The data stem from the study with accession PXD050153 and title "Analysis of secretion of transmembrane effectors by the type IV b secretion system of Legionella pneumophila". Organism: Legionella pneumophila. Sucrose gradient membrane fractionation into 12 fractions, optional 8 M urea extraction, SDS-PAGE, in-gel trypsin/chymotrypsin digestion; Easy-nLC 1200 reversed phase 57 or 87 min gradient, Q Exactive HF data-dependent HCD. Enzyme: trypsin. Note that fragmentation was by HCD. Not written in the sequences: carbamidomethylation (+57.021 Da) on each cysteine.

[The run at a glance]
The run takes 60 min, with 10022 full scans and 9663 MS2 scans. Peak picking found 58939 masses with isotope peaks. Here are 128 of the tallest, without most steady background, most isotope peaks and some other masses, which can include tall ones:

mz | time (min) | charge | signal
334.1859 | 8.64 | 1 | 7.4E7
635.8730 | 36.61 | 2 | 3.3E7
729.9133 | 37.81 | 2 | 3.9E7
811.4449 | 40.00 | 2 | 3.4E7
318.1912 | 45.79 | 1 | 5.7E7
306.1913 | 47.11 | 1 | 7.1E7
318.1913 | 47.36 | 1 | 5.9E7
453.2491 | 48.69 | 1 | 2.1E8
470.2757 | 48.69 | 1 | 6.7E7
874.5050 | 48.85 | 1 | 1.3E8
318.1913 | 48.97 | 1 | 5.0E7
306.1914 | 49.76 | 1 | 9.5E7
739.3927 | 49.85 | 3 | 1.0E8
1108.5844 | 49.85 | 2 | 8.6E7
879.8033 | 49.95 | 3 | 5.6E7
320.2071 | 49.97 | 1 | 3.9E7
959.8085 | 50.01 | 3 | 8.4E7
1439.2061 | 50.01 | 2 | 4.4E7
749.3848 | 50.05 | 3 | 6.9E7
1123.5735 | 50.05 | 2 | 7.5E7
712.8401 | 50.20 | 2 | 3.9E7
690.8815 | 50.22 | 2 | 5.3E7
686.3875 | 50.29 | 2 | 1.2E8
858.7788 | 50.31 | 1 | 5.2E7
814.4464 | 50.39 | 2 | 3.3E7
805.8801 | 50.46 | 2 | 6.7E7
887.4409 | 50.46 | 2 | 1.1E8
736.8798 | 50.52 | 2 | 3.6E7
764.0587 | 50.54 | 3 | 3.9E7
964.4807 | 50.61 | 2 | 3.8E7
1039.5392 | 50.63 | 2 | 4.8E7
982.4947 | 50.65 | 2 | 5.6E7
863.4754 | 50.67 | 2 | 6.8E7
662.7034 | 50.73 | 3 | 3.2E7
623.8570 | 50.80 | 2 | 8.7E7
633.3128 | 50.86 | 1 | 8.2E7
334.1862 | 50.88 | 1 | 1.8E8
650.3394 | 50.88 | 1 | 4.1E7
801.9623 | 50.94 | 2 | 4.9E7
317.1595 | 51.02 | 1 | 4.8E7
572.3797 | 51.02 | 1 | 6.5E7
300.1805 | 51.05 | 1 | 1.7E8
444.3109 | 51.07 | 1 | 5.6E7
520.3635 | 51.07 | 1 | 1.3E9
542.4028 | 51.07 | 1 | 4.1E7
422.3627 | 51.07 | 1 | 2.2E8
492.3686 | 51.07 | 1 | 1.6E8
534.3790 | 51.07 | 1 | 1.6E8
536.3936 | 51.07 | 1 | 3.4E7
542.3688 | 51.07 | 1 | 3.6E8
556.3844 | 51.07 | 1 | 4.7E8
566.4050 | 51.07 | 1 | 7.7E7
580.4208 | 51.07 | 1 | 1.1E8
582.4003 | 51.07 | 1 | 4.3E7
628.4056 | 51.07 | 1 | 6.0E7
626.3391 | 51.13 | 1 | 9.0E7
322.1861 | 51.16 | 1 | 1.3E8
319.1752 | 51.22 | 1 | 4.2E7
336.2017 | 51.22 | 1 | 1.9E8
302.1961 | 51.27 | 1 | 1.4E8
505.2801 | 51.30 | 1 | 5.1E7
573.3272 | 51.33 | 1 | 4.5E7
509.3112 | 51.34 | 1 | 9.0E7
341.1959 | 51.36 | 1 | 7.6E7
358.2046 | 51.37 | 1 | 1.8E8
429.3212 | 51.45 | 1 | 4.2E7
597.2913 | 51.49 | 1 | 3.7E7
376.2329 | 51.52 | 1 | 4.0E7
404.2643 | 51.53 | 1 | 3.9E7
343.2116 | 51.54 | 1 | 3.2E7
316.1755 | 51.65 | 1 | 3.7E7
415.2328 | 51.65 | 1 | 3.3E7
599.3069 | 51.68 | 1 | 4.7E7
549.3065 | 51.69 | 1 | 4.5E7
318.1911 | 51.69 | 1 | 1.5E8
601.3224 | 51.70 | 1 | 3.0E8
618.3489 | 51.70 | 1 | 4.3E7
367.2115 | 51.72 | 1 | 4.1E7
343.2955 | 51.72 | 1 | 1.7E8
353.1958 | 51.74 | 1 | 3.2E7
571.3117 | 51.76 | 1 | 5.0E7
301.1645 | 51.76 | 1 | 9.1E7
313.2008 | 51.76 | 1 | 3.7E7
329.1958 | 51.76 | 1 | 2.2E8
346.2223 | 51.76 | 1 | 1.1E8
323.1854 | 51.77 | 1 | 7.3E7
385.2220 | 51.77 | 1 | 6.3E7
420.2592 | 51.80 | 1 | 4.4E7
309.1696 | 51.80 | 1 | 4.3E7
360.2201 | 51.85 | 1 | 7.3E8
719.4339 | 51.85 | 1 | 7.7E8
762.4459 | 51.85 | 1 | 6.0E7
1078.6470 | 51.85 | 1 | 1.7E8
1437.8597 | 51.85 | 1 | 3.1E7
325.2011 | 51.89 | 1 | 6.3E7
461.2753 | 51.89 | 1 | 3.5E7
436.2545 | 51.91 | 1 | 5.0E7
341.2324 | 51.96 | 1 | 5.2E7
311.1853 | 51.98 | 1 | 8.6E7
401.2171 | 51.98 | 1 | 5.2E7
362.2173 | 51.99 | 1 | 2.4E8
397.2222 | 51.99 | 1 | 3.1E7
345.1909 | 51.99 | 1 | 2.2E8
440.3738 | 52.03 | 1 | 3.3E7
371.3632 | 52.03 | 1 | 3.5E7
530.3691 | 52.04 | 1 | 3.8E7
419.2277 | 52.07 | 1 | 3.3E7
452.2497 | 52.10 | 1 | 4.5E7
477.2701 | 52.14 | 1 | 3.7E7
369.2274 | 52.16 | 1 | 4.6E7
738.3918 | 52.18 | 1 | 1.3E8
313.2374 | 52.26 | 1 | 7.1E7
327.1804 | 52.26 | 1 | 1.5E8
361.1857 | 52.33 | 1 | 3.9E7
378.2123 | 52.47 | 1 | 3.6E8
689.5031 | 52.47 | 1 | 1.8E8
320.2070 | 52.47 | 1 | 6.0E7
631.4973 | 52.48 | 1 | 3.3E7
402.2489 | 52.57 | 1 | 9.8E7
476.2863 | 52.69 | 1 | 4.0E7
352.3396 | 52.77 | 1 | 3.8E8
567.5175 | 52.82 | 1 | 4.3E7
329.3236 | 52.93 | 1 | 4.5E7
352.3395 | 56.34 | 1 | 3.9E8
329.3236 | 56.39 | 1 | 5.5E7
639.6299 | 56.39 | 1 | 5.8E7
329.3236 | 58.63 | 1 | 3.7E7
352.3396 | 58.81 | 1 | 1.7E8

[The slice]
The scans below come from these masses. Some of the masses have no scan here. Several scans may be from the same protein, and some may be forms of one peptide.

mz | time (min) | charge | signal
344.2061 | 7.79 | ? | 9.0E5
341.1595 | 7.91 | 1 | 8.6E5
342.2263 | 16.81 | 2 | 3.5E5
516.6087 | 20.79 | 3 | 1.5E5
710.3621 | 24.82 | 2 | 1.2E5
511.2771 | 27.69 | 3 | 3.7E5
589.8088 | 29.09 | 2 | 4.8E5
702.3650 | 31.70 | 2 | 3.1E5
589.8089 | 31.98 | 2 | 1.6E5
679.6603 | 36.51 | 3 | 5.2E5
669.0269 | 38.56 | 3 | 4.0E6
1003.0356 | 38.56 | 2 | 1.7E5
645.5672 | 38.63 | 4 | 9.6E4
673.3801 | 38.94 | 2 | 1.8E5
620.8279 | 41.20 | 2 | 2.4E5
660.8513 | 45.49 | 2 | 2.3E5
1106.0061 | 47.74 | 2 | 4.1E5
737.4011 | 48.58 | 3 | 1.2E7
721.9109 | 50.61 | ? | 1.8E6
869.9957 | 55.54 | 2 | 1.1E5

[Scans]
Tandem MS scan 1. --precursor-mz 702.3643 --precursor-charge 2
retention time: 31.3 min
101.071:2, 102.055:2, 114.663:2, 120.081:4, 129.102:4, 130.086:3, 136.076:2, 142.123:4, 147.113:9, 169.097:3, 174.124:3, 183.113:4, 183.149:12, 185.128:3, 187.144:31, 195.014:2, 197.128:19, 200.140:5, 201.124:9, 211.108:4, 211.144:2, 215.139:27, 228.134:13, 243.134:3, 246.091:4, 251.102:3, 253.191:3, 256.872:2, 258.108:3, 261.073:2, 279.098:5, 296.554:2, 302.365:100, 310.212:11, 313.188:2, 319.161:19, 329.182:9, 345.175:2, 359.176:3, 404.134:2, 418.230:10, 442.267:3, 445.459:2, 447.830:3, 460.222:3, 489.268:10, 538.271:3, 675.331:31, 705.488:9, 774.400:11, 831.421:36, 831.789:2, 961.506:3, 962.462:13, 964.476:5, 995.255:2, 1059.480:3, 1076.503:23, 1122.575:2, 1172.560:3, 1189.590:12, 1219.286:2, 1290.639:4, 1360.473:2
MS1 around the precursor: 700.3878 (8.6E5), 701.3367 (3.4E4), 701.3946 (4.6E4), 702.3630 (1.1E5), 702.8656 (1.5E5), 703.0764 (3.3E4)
Plausible peptides: {"ITLNMGVGEAVGDK": 0.99}
Protein: Large ribosomal subunit protein uL5 (rplE, Q5ZYN1)
Peaks accounted for: E immonium (102.055); y1-H2O (129.102); y1-NH3 (130.086); y1 (147.113); a2 (187.144); b2-H2O (197.128); internal LN-CO (200.140); b2 (215.139); internal LN (228.134); internal NM (246.091); internal GEA (258.108); b3-H2O (310.212); y3 (319.161); internal TLN (329.182); internal LNM (359.176); y4 (418.230); b4 (442.267); internal TLNM (460.222); y5 (489.268); y7 (675.331); y8 (774.400); y9 (831.421); y10 (962.462); y11-NH3 (1059.480); y11 (1076.503); y12-NH3 (1172.560); y12 (1189.590); y13 (1290.639)

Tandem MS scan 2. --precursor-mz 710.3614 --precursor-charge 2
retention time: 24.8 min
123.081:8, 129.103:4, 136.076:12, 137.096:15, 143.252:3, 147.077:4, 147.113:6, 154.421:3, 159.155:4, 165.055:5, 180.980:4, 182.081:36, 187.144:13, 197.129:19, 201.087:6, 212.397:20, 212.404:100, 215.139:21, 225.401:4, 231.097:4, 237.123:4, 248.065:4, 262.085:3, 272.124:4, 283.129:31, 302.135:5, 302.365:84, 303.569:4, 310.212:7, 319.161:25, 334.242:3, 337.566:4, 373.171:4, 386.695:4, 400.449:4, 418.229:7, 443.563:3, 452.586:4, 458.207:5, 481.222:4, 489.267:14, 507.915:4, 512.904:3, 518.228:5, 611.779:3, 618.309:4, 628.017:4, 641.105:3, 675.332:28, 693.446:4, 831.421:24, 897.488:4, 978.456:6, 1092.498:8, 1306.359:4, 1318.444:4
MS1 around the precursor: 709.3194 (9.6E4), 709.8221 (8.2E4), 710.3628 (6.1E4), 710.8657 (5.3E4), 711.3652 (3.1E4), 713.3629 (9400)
Compared with scan 1, the neutral mass is about 15.99 Da heavier. Shared peaks include scan 1's b2, y1, y3, y4, y5, y7 and y9. Shifted by that mass: that scan's y10 to 978.456, y11 to 1092.498.
Plausible peptides: {"ITLNM(ox)GVGEAVGDK": 0.99}
Protein: Large ribosomal subunit protein uL5 (rplE, Q5ZYN1)
Peaks accounted for: y1-H2O (129.103); y1 (147.113); a2 (187.144); b2-H2O (197.129); b2 (215.139); internal VGD (272.124); y3-NH3 (302.135); b3-H2O (310.212); y3 (319.161); y4 (418.229); y10-NH3(2+) (481.222); y5 (489.267); y6 (618.309); y7 (675.332); y9 (831.421); y10 (978.456); y11 (1092.498)

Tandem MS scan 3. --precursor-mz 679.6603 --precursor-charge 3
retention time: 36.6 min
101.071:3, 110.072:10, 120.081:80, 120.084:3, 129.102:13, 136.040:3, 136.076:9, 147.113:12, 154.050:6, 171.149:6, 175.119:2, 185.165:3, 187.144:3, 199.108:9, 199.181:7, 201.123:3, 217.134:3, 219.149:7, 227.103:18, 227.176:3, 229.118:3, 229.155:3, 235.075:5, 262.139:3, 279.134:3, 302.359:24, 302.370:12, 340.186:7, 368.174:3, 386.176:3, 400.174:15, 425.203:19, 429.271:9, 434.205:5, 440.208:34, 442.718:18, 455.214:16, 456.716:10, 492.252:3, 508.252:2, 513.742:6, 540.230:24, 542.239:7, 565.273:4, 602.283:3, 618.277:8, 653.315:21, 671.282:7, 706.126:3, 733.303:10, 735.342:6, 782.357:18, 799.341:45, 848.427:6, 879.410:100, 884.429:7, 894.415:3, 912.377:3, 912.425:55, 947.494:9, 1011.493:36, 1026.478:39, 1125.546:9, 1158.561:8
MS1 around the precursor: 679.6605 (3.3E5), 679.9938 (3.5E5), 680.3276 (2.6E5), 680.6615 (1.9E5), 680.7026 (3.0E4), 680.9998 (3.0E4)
Plausible peptides: {"SM(ox)GIHEQIVFPEIDYDK": 0.99}
Protein: Large ribosomal subunit protein uL5 (rplE, Q5ZYN1)
Peaks accounted for: Q immonium (101.071); H immonium (110.072); F immonium (120.081); y1-H2O (129.102); Y immonium (136.076); y1 (147.113); internal PE-CO (199.108); internal ID-CO (201.123); internal PE (227.103); internal ID (229.118); b2 (235.075); y2 (262.139); internal PEI (340.186); b7(2+) (400.174); y3 (425.203); y7(2+) (440.208); internal PEID (455.214); b8(2+) (456.716); internal IHEQ (508.252); y8(2+) (513.742); y4 (540.230); b5 (542.239); internal PEIDY (618.277); y5 (653.315); b6 (671.282); internal PEIDYD (733.303); b7-CH4SO (735.342); y6 (782.357); b7 (799.341); b8-CH4SO (848.427); y7 (879.410); a8 (884.429); b8-H2O (894.415); b8 (912.425); b9-CH4SO (947.494); b9 (1011.493); y8 (1026.478); y9 (1125.546); b10 (1158.561)

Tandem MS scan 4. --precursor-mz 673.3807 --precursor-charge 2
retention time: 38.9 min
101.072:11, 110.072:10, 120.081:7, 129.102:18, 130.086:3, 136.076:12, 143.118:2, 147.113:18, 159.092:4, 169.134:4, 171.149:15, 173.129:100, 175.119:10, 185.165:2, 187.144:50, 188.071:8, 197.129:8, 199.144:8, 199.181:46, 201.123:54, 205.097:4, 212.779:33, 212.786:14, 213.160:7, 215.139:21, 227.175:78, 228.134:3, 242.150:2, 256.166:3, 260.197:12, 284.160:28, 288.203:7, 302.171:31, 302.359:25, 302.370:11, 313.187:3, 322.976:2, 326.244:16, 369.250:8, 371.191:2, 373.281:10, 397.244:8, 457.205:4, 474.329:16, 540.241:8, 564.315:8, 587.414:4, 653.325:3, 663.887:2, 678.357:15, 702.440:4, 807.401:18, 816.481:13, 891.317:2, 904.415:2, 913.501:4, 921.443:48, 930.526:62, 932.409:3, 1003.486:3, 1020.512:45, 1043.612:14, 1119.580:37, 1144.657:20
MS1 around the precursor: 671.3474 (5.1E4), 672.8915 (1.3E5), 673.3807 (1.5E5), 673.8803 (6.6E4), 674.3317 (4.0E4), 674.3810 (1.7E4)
Plausible peptides: {"LLVVNENFELR": 0.99}
Protein: Inosine-5'-monophosphate dehydrogenase (guaB, A0A2S6EYA9)
Peaks accounted for: F immonium (120.081); y1 (175.119); a2 (199.181); b2 (227.175); y2 (288.203); internal VVN (313.187); b3 (326.244); internal VNEN (457.205); y4 (564.315); y5 (678.357); y6 (807.401); y7-NH3 (904.415); y7 (921.443); y8-NH3 (1003.486); y8 (1020.512); y9 (1119.580)

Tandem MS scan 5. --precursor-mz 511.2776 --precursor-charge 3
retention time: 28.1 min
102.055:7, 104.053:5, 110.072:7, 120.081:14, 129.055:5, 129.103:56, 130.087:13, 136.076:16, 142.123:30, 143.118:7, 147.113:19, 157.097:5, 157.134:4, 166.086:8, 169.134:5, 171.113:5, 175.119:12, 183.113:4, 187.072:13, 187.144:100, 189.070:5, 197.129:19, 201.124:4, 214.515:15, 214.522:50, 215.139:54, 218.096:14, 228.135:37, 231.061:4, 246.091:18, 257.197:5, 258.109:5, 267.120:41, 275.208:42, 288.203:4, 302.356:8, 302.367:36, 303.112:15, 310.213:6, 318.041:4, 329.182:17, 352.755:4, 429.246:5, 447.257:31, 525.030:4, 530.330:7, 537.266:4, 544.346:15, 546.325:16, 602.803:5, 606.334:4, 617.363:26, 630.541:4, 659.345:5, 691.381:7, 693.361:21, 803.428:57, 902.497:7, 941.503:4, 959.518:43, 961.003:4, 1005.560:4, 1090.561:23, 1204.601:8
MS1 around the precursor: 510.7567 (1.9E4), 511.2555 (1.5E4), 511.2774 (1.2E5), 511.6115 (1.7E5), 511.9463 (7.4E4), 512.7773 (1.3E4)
Compared with scan 1, this peptide measures about 128.10 Da heavier. Shared peaks include scan 1's b2 and y1. Shifted by that mass: scan 1's y3 to 447.257 (y4 here), y4 to 546.325 (y5 here), y5 to 617.363 (y6 here), y7 to 803.428 (y8 here), y8 to 902.497 (y9 here).
Plausible peptides: {"ITLNMGVGEAVGDKK": 0.99}
Protein: Large ribosomal subunit protein uL5 (rplE, Q5ZYN1)
Peaks accounted for: E immonium (102.055); M immonium (104.053); y1-H2O (129.103); y1-NH3 (130.087); internal AV-CO (143.118); y1 (147.113); internal GV (157.097); internal AV (171.113); internal GE (187.072); a2 (187.144); internal MG (189.070); b2-H2O (197.129); b2 (215.139); internal NM-CO (218.096); internal LN (228.135); internal NM (246.091); y2-H2O (257.197); internal GEA (258.109); y2 (275.208); internal NMG (303.112); b3-H2O (310.213); internal TLN (329.182); y4-H2O (429.246); y4 (447.257); y11-NH3(2+) (537.266); y5 (546.325); y12(2+) (602.803); y6 (617.363); y13(2+) (659.345); b14(2+) (693.361); y8 (803.428); y9 (902.497); y10-H2O (941.503); y10 (959.518); y11 (1090.561); y12 (1204.601)

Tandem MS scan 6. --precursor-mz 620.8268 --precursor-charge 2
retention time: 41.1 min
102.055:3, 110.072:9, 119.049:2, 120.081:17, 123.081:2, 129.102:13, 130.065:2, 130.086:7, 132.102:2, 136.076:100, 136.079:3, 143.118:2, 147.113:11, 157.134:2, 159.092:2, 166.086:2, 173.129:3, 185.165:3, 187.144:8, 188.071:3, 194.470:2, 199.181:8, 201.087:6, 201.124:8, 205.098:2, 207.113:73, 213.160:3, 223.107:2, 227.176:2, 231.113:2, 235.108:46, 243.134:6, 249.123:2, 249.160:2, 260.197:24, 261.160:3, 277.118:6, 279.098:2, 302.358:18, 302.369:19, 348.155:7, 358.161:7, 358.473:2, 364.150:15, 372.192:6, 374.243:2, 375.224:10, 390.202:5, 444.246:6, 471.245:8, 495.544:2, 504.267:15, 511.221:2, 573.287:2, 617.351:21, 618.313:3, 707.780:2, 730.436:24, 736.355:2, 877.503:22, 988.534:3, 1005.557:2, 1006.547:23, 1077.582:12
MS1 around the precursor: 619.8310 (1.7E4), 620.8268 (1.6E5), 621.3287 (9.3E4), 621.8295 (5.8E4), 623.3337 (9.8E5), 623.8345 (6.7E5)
Plausible peptides: {"YAEFLIQ(deam)DIK": 0.99}
Protein: Small ribosomal subunit protein uS3 (rpsC, Q5ZYN7)
Peaks accounted for: E immonium (102.055); F immonium (120.081); y1-H2O (129.102); y1-NH3 (130.086); Y immonium (136.076); y1 (147.113); internal LI-CO (199.181); internal AE (201.087); a2 (207.113); internal LI (227.176); b2 (235.108); internal IQ(deam) (243.134); internal EF-CO (249.123); y2 (260.197); internal FL (261.160); internal EF (277.118); internal AEF (348.155); internal IQ(deam)D (358.161); b3 (364.150); internal EFL-H2O (372.192); internal FLI (374.243); y3 (375.224); internal EFL (390.202); internal LIQ(deam)D (471.245); y4 (504.267); b4 (511.221); y5 (617.351); y6 (730.436); y7 (877.503); y8-H2O (988.534); y8 (1006.547); y9 (1077.582)

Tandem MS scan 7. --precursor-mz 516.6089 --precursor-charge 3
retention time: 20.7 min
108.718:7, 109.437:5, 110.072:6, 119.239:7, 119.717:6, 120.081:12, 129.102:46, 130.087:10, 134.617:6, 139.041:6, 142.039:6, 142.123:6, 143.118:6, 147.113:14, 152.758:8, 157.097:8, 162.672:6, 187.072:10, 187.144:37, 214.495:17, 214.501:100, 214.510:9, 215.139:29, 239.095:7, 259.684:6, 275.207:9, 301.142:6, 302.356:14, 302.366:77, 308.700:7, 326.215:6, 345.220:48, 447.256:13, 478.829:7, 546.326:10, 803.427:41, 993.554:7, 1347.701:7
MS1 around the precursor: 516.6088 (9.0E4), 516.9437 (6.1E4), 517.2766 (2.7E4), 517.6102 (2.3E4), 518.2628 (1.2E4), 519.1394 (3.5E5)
Against scan 5, the neutral mass is about 15.99 Da heavier. Recurring here: that scan's b2, y1, y2, y4, y5 and y8.
Plausible peptides: {"ITLNM(ox)GVGEAVGDKK": 0.90}
Protein: Large ribosomal subunit protein uL5 (rplE, Q5ZYN1)
Peaks accounted for: y1-H2O (129.102); y1-NH3 (130.087); y1 (147.113); a2 (187.144); b2 (215.139); y2 (275.207); y4 (447.256); y5 (546.326); y8 (803.427)

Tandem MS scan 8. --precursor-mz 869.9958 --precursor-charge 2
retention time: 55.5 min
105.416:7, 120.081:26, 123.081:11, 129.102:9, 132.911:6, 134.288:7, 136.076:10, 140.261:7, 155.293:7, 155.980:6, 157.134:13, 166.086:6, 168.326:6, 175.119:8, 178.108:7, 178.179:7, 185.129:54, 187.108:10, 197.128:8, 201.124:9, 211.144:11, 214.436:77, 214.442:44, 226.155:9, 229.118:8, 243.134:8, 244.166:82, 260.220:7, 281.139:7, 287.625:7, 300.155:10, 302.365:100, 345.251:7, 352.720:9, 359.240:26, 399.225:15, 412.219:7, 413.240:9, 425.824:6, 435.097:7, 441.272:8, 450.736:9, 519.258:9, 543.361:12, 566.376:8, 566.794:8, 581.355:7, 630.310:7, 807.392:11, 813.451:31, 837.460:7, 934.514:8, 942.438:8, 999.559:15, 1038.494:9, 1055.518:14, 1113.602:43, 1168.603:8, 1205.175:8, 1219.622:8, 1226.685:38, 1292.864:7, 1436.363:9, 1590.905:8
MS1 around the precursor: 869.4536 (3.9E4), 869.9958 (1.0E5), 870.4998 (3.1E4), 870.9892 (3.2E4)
Plausible peptides: {"LAIDVLNNNEVAIALR with an M+1 precursor": 0.99}
Protein: Uncharacterized protein (JBJ86_13620, A0AAN5PJ70)
Peaks accounted for: a2 (157.134); y1 (175.119); b2 (185.129); internal AID (300.155); y3 (359.240); internal AIDV (399.225); b4 (413.240); internal IDVL (441.272); y5 (543.361); y9 (999.559); y10 (1113.602); y11 (1226.685)

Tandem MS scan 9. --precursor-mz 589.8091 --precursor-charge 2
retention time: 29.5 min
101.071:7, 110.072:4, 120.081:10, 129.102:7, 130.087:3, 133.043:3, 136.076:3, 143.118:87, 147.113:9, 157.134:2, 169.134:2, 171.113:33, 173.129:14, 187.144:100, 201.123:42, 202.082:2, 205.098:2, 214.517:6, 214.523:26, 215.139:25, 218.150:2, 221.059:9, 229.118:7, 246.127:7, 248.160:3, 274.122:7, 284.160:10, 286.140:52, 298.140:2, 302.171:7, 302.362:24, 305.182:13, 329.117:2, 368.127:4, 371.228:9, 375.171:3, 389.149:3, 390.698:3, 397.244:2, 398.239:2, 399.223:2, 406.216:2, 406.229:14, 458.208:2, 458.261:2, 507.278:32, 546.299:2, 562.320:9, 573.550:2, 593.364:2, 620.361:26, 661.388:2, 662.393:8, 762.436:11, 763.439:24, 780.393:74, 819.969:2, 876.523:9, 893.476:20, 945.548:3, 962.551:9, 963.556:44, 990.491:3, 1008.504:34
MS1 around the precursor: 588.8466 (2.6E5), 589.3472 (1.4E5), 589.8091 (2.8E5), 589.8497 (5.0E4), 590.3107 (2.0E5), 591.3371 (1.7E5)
Plausible peptides: {"GLDICITTSAK": 0.99}
Protein: Large ribosomal subunit protein uL5 (rplE, Q5ZYN1)
Peaks accounted for: y1-H2O (129.102); y1-NH3 (130.087); C(cam) immonium (133.043); a2 (143.118); y1 (147.113); b2 (171.113); y2-NH3 (201.123); y2 (218.150); internal LD (229.118); internal IC-CO (246.127); internal IC (274.122); b3 (286.140); y6-NH3(2+) (302.171); y3 (305.182); a4 (371.228); internal CIT (375.171); internal DIC (389.149); y7(2+) (390.698); b4 (399.223); y4 (406.229); y5 (507.278); y6 (620.361); y7 (780.393); y8 (893.476); y9-H2O (990.491); y9 (1008.504)
Probable co-eluting peptide: TISITVSNITK (2+, m/z 588.85): b2 (215.139); y2 (248.160); y5 (562.320); y6 (661.388); y7 (762.436); y9 (962.551)

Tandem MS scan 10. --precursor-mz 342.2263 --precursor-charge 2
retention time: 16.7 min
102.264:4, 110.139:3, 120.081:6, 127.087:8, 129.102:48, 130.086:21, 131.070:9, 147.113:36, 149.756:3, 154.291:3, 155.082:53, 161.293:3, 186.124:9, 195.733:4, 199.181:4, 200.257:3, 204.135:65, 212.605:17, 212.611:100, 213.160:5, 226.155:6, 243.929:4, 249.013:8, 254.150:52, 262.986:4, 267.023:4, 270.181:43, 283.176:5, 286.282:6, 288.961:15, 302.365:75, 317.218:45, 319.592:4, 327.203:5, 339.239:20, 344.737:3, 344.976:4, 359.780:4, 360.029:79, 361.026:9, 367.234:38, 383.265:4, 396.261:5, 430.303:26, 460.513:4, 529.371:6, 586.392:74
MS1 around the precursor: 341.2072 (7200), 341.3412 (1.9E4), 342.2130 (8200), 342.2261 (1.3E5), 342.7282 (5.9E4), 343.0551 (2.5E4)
Plausible peptides: {"PGVIIGK": 0.99}
Protein: Small ribosomal subunit protein uS3 (rpsC, Q5ZYN7)
Peaks accounted for: a2 (127.087); y1-H2O (129.102); y1-NH3 (130.086); y1 (147.113); b2 (155.082); y2-H2O (186.124); y2 (204.135); internal VI (213.160); a3 (226.155); b3 (254.150); internal GVI (270.181); y3 (317.218); a4 (339.239); b4 (367.234); internal GVII (383.265); y4 (430.303); y5 (529.371); y6 (586.392)

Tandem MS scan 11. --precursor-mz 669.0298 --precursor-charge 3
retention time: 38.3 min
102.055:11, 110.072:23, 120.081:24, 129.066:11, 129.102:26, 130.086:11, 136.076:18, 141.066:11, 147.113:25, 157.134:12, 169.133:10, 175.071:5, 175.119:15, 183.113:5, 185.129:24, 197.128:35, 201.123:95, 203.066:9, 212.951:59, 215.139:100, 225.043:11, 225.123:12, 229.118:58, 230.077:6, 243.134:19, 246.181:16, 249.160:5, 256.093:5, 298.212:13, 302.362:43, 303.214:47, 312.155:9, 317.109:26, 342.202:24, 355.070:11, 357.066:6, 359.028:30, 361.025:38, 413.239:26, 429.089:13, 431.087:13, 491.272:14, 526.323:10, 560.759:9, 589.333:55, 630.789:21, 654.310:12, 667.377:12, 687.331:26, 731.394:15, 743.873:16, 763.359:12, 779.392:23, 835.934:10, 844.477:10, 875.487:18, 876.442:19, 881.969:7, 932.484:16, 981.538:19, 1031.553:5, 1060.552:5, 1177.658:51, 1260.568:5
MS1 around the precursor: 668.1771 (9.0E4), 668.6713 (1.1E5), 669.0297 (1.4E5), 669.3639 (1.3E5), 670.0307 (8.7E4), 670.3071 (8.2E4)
Plausible peptides: {"EISDNLGVPVHLNIEEVK": 0.90}
Protein: Small ribosomal subunit protein uS3 (rpsC, Q5ZYN7)
Peaks accounted for: a1 (102.055); H immonium (110.072); y1-H2O (129.102); y1-NH3 (130.086); y1 (147.113); a2 (215.139); b2-H2O (225.123); b2 (243.134); y2 (246.181); b3-H2O (312.155); internal SDN (317.109); y8(2+) (491.272); y10(2+) (589.333); b6-H2O (654.310); y12(2+) (667.377); y6 (731.394); y7 (844.477); y16(2+) (881.969); y8 (981.538); y10 (1177.658)

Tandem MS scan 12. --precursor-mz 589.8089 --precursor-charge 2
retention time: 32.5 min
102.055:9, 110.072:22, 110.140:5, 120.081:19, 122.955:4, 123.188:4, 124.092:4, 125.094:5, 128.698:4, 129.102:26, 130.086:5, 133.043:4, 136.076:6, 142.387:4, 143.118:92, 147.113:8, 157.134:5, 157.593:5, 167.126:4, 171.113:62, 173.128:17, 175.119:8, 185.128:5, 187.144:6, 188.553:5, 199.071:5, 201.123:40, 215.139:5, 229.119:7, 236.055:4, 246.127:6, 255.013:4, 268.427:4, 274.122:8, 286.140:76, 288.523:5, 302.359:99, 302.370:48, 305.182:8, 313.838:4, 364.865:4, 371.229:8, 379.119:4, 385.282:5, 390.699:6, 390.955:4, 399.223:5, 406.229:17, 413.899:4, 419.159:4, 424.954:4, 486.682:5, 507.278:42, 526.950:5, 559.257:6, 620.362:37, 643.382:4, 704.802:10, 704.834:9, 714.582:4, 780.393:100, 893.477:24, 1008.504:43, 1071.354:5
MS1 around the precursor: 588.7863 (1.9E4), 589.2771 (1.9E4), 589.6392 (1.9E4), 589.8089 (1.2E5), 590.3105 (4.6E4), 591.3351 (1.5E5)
Same precursor as scan 9, but 3 min later. Shared peaks include scan 9's y3, y4, y5, y6, y7, y7(2+), y8 and y9.
Plausible peptides: {"GLDICITTSAK": 0.99}
Protein: Large ribosomal subunit protein uL5 (rplE, Q5ZYN1)
Peaks accounted for: y1-H2O (129.102); y1-NH3 (130.086); C(cam) immonium (133.043); a2 (143.118); y1 (147.113); b2 (171.113); internal IT-CO (187.144); y2-NH3 (201.123); internal IT (215.139); internal LD (229.119); internal IC-CO (246.127); internal IC (274.122); b3 (286.140); y3 (305.182); a4 (371.229); y7(2+) (390.699); b4 (399.223); y4 (406.229); y5 (507.278); b5 (559.257); y6 (620.362); y7 (780.393); y8 (893.477); y9 (1008.504)

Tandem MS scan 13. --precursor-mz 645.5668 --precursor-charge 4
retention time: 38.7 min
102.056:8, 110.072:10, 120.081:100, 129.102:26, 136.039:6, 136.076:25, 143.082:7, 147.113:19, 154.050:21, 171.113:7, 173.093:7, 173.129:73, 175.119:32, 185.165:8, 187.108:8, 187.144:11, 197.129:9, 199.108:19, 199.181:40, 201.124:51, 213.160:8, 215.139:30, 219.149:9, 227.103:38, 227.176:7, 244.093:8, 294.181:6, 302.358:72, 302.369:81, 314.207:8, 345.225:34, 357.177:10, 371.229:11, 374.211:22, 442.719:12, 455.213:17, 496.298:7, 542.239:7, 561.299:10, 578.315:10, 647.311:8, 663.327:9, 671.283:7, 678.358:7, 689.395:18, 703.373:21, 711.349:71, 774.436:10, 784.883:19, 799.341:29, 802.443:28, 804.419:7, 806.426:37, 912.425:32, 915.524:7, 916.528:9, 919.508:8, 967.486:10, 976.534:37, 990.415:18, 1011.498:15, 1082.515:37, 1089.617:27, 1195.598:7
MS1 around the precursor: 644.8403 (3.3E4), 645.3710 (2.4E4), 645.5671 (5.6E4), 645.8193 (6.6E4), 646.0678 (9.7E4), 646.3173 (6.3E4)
Against scan 3, this peptide measures about 542.28 Da heavier. The peaks in common include scan 3's b5, b6, b7, b8 and b9. Moved by the same mass: scan 3's y1 to 689.395 (y6 here), y2 to 804.419 (y7 here), y3 to 967.486 (y8 here), y4 to 1082.515 (y9 here), y5 to 1195.598 (y10 here).
Plausible peptides: {"SM(ox)GIHEQIVFPEIDYDKTDGIR": 0.99}
Protein: Large ribosomal subunit protein uL5 (rplE, Q5ZYN1)
Peaks accounted for: E immonium (102.056); H immonium (110.072); F immonium (120.081); Y immonium (136.076); y1 (175.119); y3 (345.225); internal PEID (455.213); b5 (542.239); y5 (561.299); b6 (671.283); y6 (689.395); y12(2+) (711.349); y13(2+) (784.883); b7 (799.341); y7 (804.419); b8 (912.425); y8 (967.486); b9 (1011.498); y9 (1082.515); y10 (1195.598)

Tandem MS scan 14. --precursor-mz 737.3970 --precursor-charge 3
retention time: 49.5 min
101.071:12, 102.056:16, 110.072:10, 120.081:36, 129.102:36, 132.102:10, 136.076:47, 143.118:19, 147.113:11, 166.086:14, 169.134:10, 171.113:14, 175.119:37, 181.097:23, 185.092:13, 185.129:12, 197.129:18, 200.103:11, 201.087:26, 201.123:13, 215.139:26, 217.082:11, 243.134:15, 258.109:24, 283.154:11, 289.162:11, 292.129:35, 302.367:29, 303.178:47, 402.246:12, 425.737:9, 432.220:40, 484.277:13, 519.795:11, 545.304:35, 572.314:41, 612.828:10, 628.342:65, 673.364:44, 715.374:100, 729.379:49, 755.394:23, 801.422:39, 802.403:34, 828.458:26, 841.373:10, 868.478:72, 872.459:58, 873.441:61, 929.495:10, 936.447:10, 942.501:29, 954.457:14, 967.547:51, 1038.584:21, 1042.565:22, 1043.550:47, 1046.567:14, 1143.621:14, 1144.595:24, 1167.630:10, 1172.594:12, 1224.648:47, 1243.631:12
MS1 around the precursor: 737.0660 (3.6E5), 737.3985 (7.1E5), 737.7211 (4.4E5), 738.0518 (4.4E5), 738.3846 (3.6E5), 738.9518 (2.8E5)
Plausible peptides: {"KPELDATLVAEGIAQ(deam)QLEQR": 0.85, "KPELDATLVAEGIAQQLEQR with an M+1 precursor": 0.05}
Protein: Small ribosomal subunit protein uS3 (rpsC, Q5ZYN7)
Fragments explained for the leading candidate: Q immonium (101.071); E immonium (102.056); y1 (175.119); internal AEG (258.109); b5-H2O(2+) (283.154); y2 (303.178); b8-H2O(2+) (425.737); y3 (432.220); b9(2+) (484.277); b10(2+) (519.795); y4 (545.304); b12(2+) (612.828); y5 (673.364); b7 (755.394); y6 (802.403); b8 (868.478); y7 (873.441); b9 (967.547); b10 (1038.584); y9 (1043.550); b11 (1167.630); y10 (1172.594); b12 (1224.648); y11 (1243.631)

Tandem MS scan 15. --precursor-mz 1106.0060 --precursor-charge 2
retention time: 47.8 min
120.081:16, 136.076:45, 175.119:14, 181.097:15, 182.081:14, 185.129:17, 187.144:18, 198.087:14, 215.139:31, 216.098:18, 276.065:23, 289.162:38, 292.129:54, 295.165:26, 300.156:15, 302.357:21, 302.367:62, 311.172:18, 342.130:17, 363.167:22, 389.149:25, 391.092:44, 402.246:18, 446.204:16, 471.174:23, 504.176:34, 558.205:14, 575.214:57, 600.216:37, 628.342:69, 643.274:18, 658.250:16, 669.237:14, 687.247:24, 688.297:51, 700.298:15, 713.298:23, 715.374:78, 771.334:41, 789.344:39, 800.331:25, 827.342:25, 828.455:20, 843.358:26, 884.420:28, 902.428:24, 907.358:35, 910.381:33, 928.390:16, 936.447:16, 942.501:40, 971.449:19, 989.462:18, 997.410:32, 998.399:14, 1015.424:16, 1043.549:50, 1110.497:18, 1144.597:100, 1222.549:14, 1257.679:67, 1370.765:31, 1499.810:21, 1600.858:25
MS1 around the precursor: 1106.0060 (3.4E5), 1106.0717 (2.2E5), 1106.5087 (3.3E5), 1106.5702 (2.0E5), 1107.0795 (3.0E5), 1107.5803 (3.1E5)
Plausible peptides: {"ALDCDITLSPDEEELNTLY": 0.99}
Protein: Metal ion transporter (yfjD, A0A378K5L3)
Peaks accounted for: Y immonium (136.076); y1 (182.081); b2 (185.129); y2 (295.165); b3 (300.156); internal PDE (342.130); internal LDC (389.149); internal DCD (391.092); internal PDEE (471.174); internal LDCD (504.176); b5 (575.214); internal PDEEE (600.216); b6 (688.297); internal PDEEEL (713.298); b7-H2O (771.334); b7 (789.344); b8-H2O (884.420); b8 (902.428); b9-H2O (971.449); b9 (989.462); y10 (1222.549)

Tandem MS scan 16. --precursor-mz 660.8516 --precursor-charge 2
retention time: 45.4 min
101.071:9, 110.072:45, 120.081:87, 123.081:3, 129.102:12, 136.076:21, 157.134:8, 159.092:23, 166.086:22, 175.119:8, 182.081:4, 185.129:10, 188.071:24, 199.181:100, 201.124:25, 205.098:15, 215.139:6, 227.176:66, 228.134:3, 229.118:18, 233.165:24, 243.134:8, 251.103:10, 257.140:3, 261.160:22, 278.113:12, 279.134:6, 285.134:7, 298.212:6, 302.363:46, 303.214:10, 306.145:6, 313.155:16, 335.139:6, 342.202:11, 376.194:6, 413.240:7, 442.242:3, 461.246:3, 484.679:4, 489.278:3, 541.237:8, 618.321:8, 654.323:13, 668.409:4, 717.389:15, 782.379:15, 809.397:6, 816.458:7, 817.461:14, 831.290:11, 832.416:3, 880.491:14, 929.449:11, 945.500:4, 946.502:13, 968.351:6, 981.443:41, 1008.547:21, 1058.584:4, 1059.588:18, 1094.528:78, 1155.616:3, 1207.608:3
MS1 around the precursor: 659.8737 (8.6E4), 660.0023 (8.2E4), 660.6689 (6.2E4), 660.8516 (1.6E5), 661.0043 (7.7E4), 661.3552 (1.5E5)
Plausible peptides: {"LLLGDRPDQFF": 0.99}
Protein: Uncharacterized protein (JBJ86_13620, A0AAN5PJ70)
Peaks accounted for: Q immonium (101.071); F immonium (120.081); y1 (166.086); a2 (199.181); b2 (227.176); y2 (313.155); internal LGDR (442.242); b6 (668.409); y6 (809.397); b8 (880.491); y8 (981.443); b9 (1008.547); y9 (1094.528); b10 (1155.616); y10 (1207.608)

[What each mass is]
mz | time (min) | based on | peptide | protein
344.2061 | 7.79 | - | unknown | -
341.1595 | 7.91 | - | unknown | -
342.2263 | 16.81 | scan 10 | PGVIIGK | rpsC
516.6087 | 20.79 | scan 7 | ITLNM(ox)GVGEAVGDKK | rplE
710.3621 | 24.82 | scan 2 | ITLNM(ox)GVGEAVGDK | rplE
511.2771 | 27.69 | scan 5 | ITLNMGVGEAVGDKK | rplE
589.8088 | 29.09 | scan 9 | GLDICITTSAK | rplE
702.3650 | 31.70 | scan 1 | ITLNMGVGEAVGDK | rplE
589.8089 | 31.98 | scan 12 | GLDICITTSAK | rplE
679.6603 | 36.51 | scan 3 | SM(ox)GIHEQIVFPEIDYDK | rplE
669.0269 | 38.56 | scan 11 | EISDNLGVPVHLNIEEVK | rpsC
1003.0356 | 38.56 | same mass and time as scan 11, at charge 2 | EISDNLGVPVHLNIEEVK | rpsC
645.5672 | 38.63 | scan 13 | SM(ox)GIHEQIVFPEIDYDKTDGIR | rplE
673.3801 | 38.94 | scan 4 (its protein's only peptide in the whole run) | LLVVNENFELR | guaB (rests on one peptide)
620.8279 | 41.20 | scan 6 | YAEFLIQ(deam)DIK | rpsC
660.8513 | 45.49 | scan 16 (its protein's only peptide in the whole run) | LLLGDRPDQFF | Uncharacterized protein (A0AAN5PJ70) (rests on one peptide)
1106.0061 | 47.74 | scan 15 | ALDCDITLSPDEEELNTLY | yfjD
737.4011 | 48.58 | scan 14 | KPELDATLVAEGIAQ(deam)QLEQR | rpsC
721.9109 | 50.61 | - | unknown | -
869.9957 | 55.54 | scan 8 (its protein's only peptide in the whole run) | LAIDVLNNNEVAIALR with an M+1 precursor | Uncharacterized protein (A0AAN5PJ70) (rests on one peptide)

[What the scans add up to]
- Scans 1, 2, 3, 5, 7, 9, 12 and 13: 5 peptides of Large ribosomal subunit protein uL5 (rplE, Q5ZYN1). These scans cover residues 37-51 and 132-164 of its 186 residues.
- Scans 6, 10, 11 and 14: 4 peptides of Small ribosomal subunit protein uS3 (rpsC, Q5ZYN7). These scans cover residues 28-37, 72-78 and 89-126 of its 218 residues.
- Scans 8 and 16: 2 peptides of Uncharacterized protein (JBJ86_13620, A0AAN5PJ70). These scans cover residues 120-135 and 178-188 of its 419 residues.